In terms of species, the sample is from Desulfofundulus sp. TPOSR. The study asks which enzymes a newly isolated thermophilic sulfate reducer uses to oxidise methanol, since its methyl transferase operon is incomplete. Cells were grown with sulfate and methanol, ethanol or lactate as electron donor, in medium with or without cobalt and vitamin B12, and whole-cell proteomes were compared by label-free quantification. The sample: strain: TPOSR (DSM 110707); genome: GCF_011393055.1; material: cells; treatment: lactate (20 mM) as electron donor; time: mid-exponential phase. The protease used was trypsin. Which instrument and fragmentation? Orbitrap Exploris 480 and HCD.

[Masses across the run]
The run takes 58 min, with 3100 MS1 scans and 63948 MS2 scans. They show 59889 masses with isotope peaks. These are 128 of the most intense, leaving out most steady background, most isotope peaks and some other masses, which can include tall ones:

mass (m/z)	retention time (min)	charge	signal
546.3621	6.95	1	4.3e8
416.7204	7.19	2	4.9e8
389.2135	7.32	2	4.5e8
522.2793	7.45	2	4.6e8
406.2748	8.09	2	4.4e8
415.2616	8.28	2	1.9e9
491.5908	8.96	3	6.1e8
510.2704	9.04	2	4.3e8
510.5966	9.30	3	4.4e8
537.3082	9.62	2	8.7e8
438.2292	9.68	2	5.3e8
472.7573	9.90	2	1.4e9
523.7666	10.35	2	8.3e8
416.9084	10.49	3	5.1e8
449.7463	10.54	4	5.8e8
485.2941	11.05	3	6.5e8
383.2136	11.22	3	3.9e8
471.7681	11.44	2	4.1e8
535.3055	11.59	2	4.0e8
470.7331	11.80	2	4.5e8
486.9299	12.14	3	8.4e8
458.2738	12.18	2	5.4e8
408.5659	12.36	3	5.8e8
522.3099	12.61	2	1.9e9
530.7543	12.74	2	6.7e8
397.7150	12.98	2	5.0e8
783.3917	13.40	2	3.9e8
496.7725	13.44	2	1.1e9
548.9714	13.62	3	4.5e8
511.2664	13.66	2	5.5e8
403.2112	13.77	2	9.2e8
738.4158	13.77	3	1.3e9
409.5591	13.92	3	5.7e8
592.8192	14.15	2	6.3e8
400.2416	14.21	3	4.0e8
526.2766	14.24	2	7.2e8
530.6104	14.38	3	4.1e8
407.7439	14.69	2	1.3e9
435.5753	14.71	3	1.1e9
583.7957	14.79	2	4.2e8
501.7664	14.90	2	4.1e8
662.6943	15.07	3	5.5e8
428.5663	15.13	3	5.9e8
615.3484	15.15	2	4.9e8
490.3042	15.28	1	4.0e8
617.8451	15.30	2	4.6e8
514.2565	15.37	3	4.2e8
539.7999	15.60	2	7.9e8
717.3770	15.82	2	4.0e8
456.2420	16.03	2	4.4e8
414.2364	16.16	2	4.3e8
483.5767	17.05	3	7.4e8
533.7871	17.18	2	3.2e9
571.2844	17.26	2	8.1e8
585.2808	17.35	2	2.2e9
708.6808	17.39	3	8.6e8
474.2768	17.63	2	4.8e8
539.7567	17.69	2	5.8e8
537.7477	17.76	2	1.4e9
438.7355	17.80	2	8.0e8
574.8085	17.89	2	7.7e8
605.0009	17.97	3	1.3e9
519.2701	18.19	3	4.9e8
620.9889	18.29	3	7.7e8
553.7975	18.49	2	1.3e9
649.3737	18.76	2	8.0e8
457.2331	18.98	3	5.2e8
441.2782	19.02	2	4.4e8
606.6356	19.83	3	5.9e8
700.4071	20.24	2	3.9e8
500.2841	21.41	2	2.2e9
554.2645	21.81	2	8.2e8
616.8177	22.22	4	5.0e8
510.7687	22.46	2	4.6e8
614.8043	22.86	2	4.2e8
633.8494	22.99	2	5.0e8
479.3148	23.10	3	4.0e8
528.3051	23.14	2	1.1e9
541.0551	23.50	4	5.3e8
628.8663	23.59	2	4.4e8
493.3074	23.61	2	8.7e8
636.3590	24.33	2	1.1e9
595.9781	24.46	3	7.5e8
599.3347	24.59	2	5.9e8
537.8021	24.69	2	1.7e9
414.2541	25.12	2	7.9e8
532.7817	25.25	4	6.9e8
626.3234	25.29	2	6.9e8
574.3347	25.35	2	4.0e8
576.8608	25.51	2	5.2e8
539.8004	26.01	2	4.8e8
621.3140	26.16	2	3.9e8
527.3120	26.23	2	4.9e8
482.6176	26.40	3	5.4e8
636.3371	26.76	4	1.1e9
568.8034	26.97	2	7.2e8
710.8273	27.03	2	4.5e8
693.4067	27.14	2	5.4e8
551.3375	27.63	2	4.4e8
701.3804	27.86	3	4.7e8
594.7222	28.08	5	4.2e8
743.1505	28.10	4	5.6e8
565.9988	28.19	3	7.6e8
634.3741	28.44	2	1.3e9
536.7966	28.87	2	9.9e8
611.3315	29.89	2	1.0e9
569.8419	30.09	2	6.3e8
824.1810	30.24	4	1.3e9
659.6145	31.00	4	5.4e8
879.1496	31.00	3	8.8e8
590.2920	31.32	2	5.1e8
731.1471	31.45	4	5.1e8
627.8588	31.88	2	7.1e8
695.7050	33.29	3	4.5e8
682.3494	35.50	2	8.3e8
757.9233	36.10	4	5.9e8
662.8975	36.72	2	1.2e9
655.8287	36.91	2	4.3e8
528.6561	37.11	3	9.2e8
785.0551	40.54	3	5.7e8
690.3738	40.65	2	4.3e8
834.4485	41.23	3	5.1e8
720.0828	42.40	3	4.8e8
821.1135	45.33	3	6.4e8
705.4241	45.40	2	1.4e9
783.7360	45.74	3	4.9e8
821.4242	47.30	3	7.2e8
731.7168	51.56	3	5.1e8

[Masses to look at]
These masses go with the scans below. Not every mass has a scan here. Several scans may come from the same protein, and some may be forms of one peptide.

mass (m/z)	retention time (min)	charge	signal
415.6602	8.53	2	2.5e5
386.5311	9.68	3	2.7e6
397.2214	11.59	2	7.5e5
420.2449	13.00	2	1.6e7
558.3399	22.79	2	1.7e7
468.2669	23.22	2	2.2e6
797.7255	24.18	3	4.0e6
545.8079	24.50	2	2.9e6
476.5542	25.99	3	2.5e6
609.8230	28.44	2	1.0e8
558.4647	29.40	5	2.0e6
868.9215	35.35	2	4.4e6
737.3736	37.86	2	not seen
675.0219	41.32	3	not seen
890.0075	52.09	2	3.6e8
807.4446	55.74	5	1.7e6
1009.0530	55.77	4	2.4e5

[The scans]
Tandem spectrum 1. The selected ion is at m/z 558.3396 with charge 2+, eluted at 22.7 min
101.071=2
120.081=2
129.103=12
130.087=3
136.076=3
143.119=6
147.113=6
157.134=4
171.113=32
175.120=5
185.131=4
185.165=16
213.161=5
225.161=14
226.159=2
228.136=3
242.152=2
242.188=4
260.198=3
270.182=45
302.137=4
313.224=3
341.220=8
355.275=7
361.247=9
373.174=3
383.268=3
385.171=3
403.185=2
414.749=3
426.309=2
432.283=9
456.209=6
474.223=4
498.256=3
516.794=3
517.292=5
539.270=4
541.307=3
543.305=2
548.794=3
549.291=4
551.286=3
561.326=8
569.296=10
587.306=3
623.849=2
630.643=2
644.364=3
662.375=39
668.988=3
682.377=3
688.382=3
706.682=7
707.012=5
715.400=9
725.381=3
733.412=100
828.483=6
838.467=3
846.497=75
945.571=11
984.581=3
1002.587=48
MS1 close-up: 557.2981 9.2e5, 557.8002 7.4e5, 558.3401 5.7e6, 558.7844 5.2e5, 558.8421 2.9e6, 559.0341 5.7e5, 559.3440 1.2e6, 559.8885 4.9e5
ID: IGVIATEATIK (99%)
From: Glutamate racemase (murI, A0A1M6J020, Desulfofundulus thermosubterraneus)
Peak annotations:
y1	147.11
y2	260.20
y3	361.25
y4	432.28
y5	561.33
y6	662.38
y7	733.41
y8	846.50
y9	945.57
y10	1002.59
b2	171.11
b3	270.18
b4	383.27
y1-H2O	129.10
y1-NH3	130.09
y6-H2O	644.36
y7-H2O	715.40
y8-H2O	828.48
y8-H2O 2+	414.75
y10-H2O	984.58
b9-H2O	838.47
a2	143.12
a3	242.19
IA-CO internal	157.13
IA internal	185.13
VI-CO internal	185.17
VI internal	213.16
ATE internal	302.14
GVIA internal	341.22
ATEA internal	373.17
TEAT internal	403.19

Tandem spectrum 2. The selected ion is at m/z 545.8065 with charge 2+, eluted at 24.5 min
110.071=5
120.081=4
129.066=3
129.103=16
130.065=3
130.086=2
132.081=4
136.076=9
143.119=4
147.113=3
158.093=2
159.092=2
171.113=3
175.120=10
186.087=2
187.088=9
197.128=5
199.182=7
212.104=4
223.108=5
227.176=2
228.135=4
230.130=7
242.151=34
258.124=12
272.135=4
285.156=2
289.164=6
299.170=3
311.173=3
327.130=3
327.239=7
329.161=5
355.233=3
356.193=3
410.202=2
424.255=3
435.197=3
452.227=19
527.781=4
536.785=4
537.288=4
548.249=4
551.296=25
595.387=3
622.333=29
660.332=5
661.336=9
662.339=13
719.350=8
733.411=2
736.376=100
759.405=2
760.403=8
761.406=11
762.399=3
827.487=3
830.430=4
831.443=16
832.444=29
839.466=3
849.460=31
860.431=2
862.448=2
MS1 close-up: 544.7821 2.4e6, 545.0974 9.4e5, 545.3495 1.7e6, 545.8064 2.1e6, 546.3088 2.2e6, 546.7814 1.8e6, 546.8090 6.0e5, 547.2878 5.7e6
ID: AGLINAVYNR (99%)
From: Indolepyruvate oxidoreductase subunit IorA (SAMN02745219_00227, A0A1M6APK7, Desulfofundulus thermosubterraneus)
Peak annotations:
y1	175.12
y2	289.16
y3	452.23
y4	551.30
y5	622.33
y6	736.38
y7	849.46
b2	129.07
b3	242.15
b4	355.23
y1-NH3	158.09
y2-NH3	272.14
y3-NH3	435.20
y6-NH3	719.35
a4	327.24
parent-NH3 2+	537.29
GL-CO internal	143.12
GL internal	171.11
NA internal	186.09
LI-CO internal	199.18
LI internal	227.18
IN internal	228.14
NAV internal	285.16
INA internal	299.17
imm Y	136.08

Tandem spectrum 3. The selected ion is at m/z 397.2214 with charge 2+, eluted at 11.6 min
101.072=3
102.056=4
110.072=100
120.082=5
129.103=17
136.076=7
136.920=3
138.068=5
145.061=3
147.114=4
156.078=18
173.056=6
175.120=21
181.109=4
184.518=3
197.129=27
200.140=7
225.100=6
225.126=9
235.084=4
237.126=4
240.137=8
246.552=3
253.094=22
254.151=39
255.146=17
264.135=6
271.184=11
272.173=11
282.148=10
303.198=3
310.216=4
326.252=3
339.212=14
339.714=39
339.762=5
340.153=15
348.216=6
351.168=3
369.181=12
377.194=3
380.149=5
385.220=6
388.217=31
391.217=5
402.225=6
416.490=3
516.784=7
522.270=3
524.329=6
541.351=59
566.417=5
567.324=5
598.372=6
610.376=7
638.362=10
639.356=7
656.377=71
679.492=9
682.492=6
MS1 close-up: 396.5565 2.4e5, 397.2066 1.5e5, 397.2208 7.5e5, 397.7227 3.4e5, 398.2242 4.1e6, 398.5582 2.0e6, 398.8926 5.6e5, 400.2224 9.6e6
ID: HDGLVPR (85%)
From: Indolepyruvate oxidoreductase subunit IorA (SAMN02745219_00227, A0A1M6APK7, Desulfofundulus thermosubterraneus) (or a close relative)
Peak annotations:
y1	175.12
y2	272.17
y5	541.35
y6	656.38
b2	253.09
b5	522.27
y2-NH3	255.15
y6-H2O	638.36
y6-NH3	639.36
b2-H2O	235.08
a2	225.10
parent-H2O 2+	388.22
DG-CO internal	145.06
DG internal	173.06
VP internal	197.13
LVP internal	310.22
imm H	110.07

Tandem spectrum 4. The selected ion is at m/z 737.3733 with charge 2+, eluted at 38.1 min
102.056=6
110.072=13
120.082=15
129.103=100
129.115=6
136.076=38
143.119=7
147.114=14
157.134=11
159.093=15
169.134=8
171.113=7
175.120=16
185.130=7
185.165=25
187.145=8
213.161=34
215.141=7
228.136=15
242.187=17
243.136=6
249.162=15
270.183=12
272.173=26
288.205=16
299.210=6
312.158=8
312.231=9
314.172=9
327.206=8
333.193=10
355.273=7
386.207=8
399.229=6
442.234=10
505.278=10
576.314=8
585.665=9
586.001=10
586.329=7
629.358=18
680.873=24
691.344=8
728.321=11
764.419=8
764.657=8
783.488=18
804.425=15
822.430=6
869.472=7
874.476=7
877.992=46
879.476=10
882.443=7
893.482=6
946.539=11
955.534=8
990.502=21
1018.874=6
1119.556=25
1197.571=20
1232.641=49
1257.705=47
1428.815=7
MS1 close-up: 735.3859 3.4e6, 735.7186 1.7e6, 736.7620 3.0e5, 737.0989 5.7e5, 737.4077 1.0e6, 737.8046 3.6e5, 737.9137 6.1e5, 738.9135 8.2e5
ID: no reliable match

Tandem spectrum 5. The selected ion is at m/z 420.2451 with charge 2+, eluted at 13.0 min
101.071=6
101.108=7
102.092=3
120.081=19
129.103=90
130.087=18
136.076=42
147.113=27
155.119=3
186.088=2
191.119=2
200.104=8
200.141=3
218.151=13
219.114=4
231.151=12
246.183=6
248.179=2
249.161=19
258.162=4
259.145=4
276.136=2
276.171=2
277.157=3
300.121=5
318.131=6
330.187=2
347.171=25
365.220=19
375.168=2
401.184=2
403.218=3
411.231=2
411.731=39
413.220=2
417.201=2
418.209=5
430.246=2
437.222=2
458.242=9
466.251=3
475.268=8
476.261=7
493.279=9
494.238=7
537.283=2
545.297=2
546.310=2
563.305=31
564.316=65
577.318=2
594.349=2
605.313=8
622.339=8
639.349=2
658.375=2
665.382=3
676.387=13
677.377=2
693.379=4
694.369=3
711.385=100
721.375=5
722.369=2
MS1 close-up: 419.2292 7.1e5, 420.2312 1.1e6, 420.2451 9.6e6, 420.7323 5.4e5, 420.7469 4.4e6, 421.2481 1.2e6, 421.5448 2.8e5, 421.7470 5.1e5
ID: KFAQFAK (99%)
From: Indolepyruvate oxidoreductase subunit IorA (SAMN02745219_00227, A0A1M6APK7, Desulfofundulus thermosubterraneus)
Peak annotations:
y1	147.11
y2	218.15
y3	365.22
y4	493.28
y5	564.32
y6	711.39
b2	276.17
b4	475.27
b5	622.34
b6	693.38
y1-H2O	129.10
y1-NH3	130.09
y2-H2O	200.14
b2-H2O	258.16
b2-NH3	259.15
b4-NH3	458.24
b5-NH3	605.31
a1	101.11
a2	248.18
a6	665.38
parent-NH3 2+	411.73
FA-CO internal	191.12
AQ internal	200.10
FA internal	219.11
QF internal	276.14
FAQ internal	347.17
AQFA internal	418.21
FAQF internal	494.24
imm Q	101.07
imm F	120.08

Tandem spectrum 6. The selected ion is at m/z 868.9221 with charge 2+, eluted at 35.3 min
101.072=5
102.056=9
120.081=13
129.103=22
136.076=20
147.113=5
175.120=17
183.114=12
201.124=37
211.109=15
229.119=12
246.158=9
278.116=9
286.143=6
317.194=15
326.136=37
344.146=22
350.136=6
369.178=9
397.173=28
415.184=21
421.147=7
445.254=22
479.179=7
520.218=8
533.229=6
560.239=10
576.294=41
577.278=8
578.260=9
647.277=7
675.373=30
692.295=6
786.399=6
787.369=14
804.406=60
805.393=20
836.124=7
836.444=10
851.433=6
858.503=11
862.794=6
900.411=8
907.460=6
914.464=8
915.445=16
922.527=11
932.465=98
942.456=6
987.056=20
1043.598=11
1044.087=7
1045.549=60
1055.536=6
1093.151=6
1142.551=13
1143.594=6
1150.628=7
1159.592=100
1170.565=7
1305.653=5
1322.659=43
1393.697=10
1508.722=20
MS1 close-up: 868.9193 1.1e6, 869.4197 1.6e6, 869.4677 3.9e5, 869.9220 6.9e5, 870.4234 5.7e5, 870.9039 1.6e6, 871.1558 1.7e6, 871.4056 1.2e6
ID: EVDAYNLQEVMQAAR (99%)
From: Indolepyruvate oxidoreductase subunit IorA (SAMN02745219_00227, A0A1M6APK7, Desulfofundulus thermosubterraneus)
Peak annotations:
y1	175.12
y2	246.16
y3	317.19
y4	445.25
y5	576.29
y7	804.41
y8	932.47
y9	1045.55
y10	1159.59
y11	1322.66
y12	1393.70
y13	1508.72
b2	229.12
b3	344.15
b4	415.18
b6	692.30
y7-H2O	786.40
y8-NH3	915.45
b2-H2O	211.11
b3-H2O	326.14
b4-H2O	397.17
b5-H2O	560.24
b7-H2O	787.37
a1	102.06
a2	201.12
YN internal	278.12
VDA internal	286.14
DAY internal	350.14
imm Q	101.07
imm Y	136.08

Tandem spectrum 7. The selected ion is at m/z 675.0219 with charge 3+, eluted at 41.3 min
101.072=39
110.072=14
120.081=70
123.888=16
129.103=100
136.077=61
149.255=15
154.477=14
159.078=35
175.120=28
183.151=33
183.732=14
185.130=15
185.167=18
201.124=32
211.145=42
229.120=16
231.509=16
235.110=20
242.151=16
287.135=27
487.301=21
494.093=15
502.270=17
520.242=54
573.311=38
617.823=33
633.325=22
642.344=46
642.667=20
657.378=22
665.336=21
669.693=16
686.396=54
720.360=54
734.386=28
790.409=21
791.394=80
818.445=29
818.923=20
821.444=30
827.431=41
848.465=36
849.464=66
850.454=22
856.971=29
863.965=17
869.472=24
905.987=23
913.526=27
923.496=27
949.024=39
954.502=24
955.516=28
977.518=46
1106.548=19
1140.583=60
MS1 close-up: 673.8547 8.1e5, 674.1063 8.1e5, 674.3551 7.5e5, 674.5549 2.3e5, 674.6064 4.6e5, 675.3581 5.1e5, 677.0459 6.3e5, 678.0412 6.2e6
ID: TGQFEIIKDSIASITEDR (99%)
From: L-lactate permease (SAMN02745219_00334, A0A1M6B7A5, Desulfofundulus thermosubterraneus)
Peak annotations:
y1	175.12
y4	520.24
y5	633.33
y6	720.36
y7	791.39
y10	1106.55
y11 2+	617.82
b2	159.08
b3	287.14
imm Q	101.07
imm F	120.08

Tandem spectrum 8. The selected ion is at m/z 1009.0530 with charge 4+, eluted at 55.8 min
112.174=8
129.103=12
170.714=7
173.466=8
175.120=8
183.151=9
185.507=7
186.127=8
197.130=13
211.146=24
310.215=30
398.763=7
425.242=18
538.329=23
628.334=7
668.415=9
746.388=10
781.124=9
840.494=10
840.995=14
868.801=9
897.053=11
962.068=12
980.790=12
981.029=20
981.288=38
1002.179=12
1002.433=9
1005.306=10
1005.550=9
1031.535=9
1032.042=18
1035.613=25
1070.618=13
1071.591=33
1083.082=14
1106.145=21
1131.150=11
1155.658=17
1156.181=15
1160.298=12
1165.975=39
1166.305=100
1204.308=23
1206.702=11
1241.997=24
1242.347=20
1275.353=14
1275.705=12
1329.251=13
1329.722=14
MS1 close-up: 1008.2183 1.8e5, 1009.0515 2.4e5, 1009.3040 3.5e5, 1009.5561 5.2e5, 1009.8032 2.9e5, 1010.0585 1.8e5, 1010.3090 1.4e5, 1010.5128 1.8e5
ID: LPVLDPSTPQEAKDMTVAAFELSEQLGLPVILRPTTR (90%)
From: Indolepyruvate oxidoreductase subunit IorA (SAMN02745219_00227, A0A1M6APK7, Desulfofundulus thermosubterraneus)
Peak annotations:
y1	175.12
y12 2+	668.42
y15 2+	840.49
y16 2+	897.05
y19 2+	1070.62
y20 2+	1106.15
y21 2+	1155.66
y24 2+	1329.25
y32 3+	1165.98
y33 3+	1204.31
y34 3+	1242.00
y36 4+	980.79
b2	211.15
b3	310.22
b5	538.33
b14 2+	746.39
y9-NH3	1035.61
b10-NH3	1031.54
a2	183.15
PVLD internal	425.24
y15 2+ isotope	841.00
y32 3+ isotope	1166.31

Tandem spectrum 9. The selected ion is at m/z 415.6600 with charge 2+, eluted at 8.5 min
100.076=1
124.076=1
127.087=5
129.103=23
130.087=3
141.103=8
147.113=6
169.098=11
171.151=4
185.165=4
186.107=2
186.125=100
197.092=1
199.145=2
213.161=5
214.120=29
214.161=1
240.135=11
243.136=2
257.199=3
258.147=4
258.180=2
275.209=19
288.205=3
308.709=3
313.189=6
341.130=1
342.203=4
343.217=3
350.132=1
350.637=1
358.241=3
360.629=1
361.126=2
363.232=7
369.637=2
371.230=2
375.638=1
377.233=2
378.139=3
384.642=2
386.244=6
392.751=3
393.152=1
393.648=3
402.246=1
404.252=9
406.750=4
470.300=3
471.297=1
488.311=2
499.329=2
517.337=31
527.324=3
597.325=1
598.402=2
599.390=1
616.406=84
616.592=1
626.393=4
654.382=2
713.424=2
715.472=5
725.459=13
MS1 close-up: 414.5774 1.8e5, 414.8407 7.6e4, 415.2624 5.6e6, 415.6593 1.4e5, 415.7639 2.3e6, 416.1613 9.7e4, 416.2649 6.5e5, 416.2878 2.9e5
ID: unknown

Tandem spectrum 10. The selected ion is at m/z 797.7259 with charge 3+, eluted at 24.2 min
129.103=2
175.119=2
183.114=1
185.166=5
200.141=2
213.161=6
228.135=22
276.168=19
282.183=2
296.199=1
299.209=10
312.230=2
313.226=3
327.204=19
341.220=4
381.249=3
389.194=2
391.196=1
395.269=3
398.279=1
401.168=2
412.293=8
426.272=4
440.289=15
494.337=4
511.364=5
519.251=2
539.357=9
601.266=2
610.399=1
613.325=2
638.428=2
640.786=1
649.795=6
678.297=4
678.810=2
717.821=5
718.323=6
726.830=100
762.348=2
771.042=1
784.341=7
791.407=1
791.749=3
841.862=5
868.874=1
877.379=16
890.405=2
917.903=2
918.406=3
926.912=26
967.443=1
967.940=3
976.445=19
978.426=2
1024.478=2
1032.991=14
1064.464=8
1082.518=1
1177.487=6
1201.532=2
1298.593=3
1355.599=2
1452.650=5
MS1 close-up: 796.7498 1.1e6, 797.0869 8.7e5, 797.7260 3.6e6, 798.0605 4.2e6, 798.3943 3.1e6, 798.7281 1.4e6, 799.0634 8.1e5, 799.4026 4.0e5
ID: GGLVLVVADDPGPHSSQNEQDTR (99%)
From: Indolepyruvate oxidoreductase subunit IorA (SAMN02745219_00227, A0A1M6APK7, Desulfofundulus thermosubterraneus)
Peak annotations:
y1	175.12
y2	276.17
y3	391.20
y4	519.25
y6	762.35
y7	890.41
y9	1064.46
y10	1201.53
y10 2+	601.27
y11	1298.59
y11 2+	649.80
y12	1355.60
y12 2+	678.30
y13	1452.65
y13 2+	726.83
y14 2+	784.34
y15 2+	841.86
y16 2+	877.38
y17 2+	926.91
y18 2+	976.45
y19 2+	1032.99
y20 2+	1082.52
b3	228.14
b4	327.20
b5	440.29
b6	539.36
b7	638.43
y11-H2O 2+	640.79
y13-H2O 2+	717.82
y13-NH3 2+	718.32
y16-NH3 2+	868.87
y17-H2O 2+	917.90
y17-NH3 2+	918.41
y18-H2O 2+	967.44
y18-NH3 2+	967.94
y19-NH3 2+	1024.48
a3	200.14
a4	299.21
a5	412.29
a6	511.36
LV-CO internal	185.17
LV internal	213.16
VLV internal	312.23
PGPH internal	389.19
VADD internal	401.17

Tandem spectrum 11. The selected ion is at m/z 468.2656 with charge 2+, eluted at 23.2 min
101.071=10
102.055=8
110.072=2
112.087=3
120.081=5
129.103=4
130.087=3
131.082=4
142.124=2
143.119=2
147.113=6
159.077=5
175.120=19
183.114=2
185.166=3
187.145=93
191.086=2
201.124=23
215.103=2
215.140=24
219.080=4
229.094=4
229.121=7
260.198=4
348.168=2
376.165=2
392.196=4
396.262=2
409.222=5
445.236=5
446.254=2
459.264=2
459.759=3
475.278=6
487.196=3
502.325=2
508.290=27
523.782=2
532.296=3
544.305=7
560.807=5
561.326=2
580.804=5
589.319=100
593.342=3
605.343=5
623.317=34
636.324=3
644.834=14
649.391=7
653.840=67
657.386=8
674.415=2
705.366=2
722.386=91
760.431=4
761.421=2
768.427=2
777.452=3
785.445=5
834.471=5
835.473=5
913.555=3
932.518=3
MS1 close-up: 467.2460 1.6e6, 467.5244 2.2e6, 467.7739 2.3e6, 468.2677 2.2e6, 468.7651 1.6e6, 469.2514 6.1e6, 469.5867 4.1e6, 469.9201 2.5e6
ID: TGQFEIIK (90%)
From: L-lactate permease (SAMN02745219_00334, A0A1M6B7A5, Desulfofundulus thermosubterraneus)
Peak annotations:
y1	147.11
y2	260.20
y4	502.33
y5	649.39
y6	777.45
y7	834.47
b2	159.08
y1-H2O	129.10
y1-NH3	130.09
y6-NH3	760.43
y7-NH3 2+	409.22
a2	131.08
parent-H2O 2+	459.26
imm Q	101.07
imm E	102.06
imm F	120.08
y7 isotope	835.47

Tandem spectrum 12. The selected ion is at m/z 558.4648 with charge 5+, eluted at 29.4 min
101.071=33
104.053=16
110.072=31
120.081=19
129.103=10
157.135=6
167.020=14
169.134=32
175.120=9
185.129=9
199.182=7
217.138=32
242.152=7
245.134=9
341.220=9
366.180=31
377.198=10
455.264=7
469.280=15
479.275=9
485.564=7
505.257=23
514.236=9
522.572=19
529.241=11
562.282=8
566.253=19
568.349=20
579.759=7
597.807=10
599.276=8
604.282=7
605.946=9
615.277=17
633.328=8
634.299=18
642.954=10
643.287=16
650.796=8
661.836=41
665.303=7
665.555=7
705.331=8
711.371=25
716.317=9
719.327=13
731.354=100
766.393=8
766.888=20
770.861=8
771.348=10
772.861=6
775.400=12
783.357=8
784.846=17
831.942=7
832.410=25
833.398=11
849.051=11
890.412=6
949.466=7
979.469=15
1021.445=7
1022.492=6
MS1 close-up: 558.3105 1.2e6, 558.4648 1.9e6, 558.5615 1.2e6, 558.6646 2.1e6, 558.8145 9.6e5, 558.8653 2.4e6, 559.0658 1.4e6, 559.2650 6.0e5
ID: IMDTTLRDGMHAMAHQFTPEQMAR (90%)
From: 4-hydroxy-2-oxovalerate aldolase (dmpG, A0A6N7IRD1, Desulfofundulus thermobenzoicus)
Peak annotations:
y1	175.12
y3	377.20
y4	505.26
y5	634.30
y6	731.35
y6 2+	366.18
y7	832.41
y8	979.47
y18 3+	705.33
b2	245.13
b14 2+	772.86
a2	217.14
imm Q	101.07
imm M	104.05
imm H	110.07
imm F	120.08

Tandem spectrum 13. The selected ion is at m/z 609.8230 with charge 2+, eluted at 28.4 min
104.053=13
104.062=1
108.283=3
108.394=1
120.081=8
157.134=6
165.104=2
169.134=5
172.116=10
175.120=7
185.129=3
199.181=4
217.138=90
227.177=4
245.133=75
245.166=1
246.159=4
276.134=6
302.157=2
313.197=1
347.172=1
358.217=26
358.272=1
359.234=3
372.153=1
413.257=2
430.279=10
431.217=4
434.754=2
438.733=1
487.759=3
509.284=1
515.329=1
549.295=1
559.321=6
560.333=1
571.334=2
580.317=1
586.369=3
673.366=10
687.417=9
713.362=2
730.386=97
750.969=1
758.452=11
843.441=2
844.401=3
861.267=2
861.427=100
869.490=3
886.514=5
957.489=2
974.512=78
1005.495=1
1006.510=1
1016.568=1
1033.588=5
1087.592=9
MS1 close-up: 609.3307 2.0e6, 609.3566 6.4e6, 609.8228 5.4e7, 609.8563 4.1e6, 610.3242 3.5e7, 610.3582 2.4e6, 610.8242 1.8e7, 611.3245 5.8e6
ID: MLLMGNEAIAR (99%)
From: Indolepyruvate oxidoreductase subunit IorA (SAMN02745219_00227, A0A1M6APK7, Desulfofundulus thermosubterraneus)
Peak annotations:
y1	175.12
y2	246.16
y4	430.28
y5	559.32
y6	673.37
y7	730.39
y8	861.43
y8 2+	431.22
y9	974.51
y9 2+	487.76
y10	1087.59
b2	245.13
b3	358.22
y7-NH3	713.36
y8-NH3	844.40
y9-NH3	957.49
a2	217.14
AI-CO internal	157.13
AI internal	185.13
LL-CO internal	199.18
LL internal	227.18
LMG internal	302.16
GNEA internal	372.15
imm M	104.05

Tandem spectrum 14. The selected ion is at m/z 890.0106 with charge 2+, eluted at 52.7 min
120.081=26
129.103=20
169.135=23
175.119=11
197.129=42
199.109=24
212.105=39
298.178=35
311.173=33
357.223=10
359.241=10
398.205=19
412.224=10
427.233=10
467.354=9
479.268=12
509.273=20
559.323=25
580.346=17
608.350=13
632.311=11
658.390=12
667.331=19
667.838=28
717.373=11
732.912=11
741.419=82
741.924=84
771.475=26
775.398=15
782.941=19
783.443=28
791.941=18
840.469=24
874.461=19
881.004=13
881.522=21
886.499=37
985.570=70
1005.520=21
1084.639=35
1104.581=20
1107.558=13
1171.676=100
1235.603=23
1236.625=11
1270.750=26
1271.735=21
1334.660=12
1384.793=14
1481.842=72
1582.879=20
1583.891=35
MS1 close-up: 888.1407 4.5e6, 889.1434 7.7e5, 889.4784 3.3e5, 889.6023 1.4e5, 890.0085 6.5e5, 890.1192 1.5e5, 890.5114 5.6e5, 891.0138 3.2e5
ID: unknown

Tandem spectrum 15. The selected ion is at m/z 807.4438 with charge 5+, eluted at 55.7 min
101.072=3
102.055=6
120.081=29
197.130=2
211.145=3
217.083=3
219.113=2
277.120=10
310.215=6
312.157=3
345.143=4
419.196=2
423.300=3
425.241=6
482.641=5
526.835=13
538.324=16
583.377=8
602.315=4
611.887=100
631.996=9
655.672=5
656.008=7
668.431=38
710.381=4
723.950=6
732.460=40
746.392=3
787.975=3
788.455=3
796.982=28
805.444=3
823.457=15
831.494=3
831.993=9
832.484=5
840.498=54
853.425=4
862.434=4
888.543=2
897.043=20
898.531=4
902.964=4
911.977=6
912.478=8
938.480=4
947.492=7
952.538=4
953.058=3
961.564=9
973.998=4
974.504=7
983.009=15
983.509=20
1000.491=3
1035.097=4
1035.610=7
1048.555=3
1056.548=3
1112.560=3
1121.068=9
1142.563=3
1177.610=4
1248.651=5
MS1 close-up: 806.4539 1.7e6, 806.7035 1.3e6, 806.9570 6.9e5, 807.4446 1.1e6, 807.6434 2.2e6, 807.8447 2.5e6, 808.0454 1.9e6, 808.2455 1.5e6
The same neutral mass as scan 8, in a different charge state and at about the same time. The peaks in common include that scan's b2, b3, b5, b14 2+, y12 2+, y15 2+ and y16 2+.
ID: LPVLDPSTPQEAKDMTVAAFELSEQLGLPVILRPTTR (95%)
From: Indolepyruvate oxidoreductase subunit IorA (SAMN02745219_00227, A0A1M6APK7, Desulfofundulus thermosubterraneus)
Peak annotations:
y9 2+	526.84
y10 2+	583.38
y11 2+	611.89
y12 2+	668.43
y13 2+	732.46
y14 2+	796.98
y15 2+	840.50
y16 2+	897.04
y17 2+	961.56
y18 2+	1035.10
b2	211.15
b3	310.22
b4	423.30
b5	538.32
b8	823.46
b11	1177.61
b12	1248.65
b14 2+	746.39
b16 2+	862.43
b17 2+	911.98
b18 2+	947.49
b19 2+	983.01
b20 2+	1056.55
b21 2+	1121.07
y13-NH3 2+	723.95
y14-H2O 2+	787.98
y15-H2O 2+	831.49
y15-NH3 2+	831.99
y17-NH3 2+	953.06
b8-H2O	805.44
b16-H2O 2+	853.43
b17-H2O 2+	902.96
b18-H2O 2+	938.48
b19-H2O 2+	974.00
b19-NH3 2+	974.50
b21-NH3 2+	1112.56
PV internal	197.13
SE internal	217.08
AF internal	219.11
FE internal	277.12
SEQ internal	345.14
AAFE internal	419.20
PVLD internal	425.24
imm Q	101.07
imm E	102.06
imm F	120.08
b17 2+ isotope	912.48
b19 2+ isotope	983.51

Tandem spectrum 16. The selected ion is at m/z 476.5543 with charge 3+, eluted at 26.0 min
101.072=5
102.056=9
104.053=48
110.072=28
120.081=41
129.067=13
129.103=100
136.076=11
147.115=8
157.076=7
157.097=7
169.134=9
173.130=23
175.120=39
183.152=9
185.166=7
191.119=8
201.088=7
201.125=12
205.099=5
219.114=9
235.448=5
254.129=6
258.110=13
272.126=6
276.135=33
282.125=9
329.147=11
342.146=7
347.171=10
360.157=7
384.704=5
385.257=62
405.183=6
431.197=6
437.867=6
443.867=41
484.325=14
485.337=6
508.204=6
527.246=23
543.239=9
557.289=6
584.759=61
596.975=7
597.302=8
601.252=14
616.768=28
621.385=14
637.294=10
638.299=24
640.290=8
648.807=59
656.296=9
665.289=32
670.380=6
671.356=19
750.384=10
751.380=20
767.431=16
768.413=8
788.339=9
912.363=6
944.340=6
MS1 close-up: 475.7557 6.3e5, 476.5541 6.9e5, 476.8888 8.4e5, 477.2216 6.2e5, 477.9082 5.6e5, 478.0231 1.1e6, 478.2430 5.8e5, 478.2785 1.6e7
ID: no peptide assigned

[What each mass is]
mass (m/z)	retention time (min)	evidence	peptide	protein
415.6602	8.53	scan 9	unknown	-
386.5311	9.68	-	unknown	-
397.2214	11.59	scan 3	HDGLVPR	Indolepyruvate oxidoreductase subunit IorA (A0A1M6APK7) (or a close relative)
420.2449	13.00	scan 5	KFAQFAK	Indolepyruvate oxidoreductase subunit IorA (A0A1M6APK7)
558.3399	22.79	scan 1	IGVIATEATIK	murI
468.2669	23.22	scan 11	TGQFEIIK	L-lactate permease (A0A1M6B7A5)
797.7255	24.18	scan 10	GGLVLVVADDPGPHSSQNEQDTR	Indolepyruvate oxidoreductase subunit IorA (A0A1M6APK7)
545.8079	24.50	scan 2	AGLINAVYNR	Indolepyruvate oxidoreductase subunit IorA (A0A1M6APK7)
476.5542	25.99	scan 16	unknown	-
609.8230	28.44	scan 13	MLLMGNEAIAR	Indolepyruvate oxidoreductase subunit IorA (A0A1M6APK7)
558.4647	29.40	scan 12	IMDTTLRDGMHAMAHQFTPEQMAR	dmpG
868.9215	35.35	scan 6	EVDAYNLQEVMQAAR	Indolepyruvate oxidoreductase subunit IorA (A0A1M6APK7)
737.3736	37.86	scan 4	unknown	-
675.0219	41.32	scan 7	TGQFEIIKDSIASITEDR	L-lactate permease (A0A1M6B7A5)
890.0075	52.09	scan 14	unknown	-
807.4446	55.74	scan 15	LPVLDPSTPQEAKDMTVAAFELSEQLGLPVILRPTTR	Indolepyruvate oxidoreductase subunit IorA (A0A1M6APK7)
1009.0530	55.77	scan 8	LPVLDPSTPQEAKDMTVAAFELSEQLGLPVILRPTTR	Indolepyruvate oxidoreductase subunit IorA (A0A1M6APK7)

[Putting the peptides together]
- Scans 2, 3, 5, 6, 8, 10, 13 and 15: 7 peptides of Indolepyruvate oxidoreductase subunit IorA (SAMN02745219_00227, A0A1M6APK7, Desulfofundulus thermosubterraneus). These scans cover residues 7-17, 102-168, 315-321, 447-456 and 508-522 of its 606 residues. 1 of the peptides could also come from a close relative.
- Scans 7 and 11: 2 peptides of L-lactate permease (SAMN02745219_00334, A0A1M6B7A5, Desulfofundulus thermosubterraneus). These scans cover residues 96-113 of its 586 residues.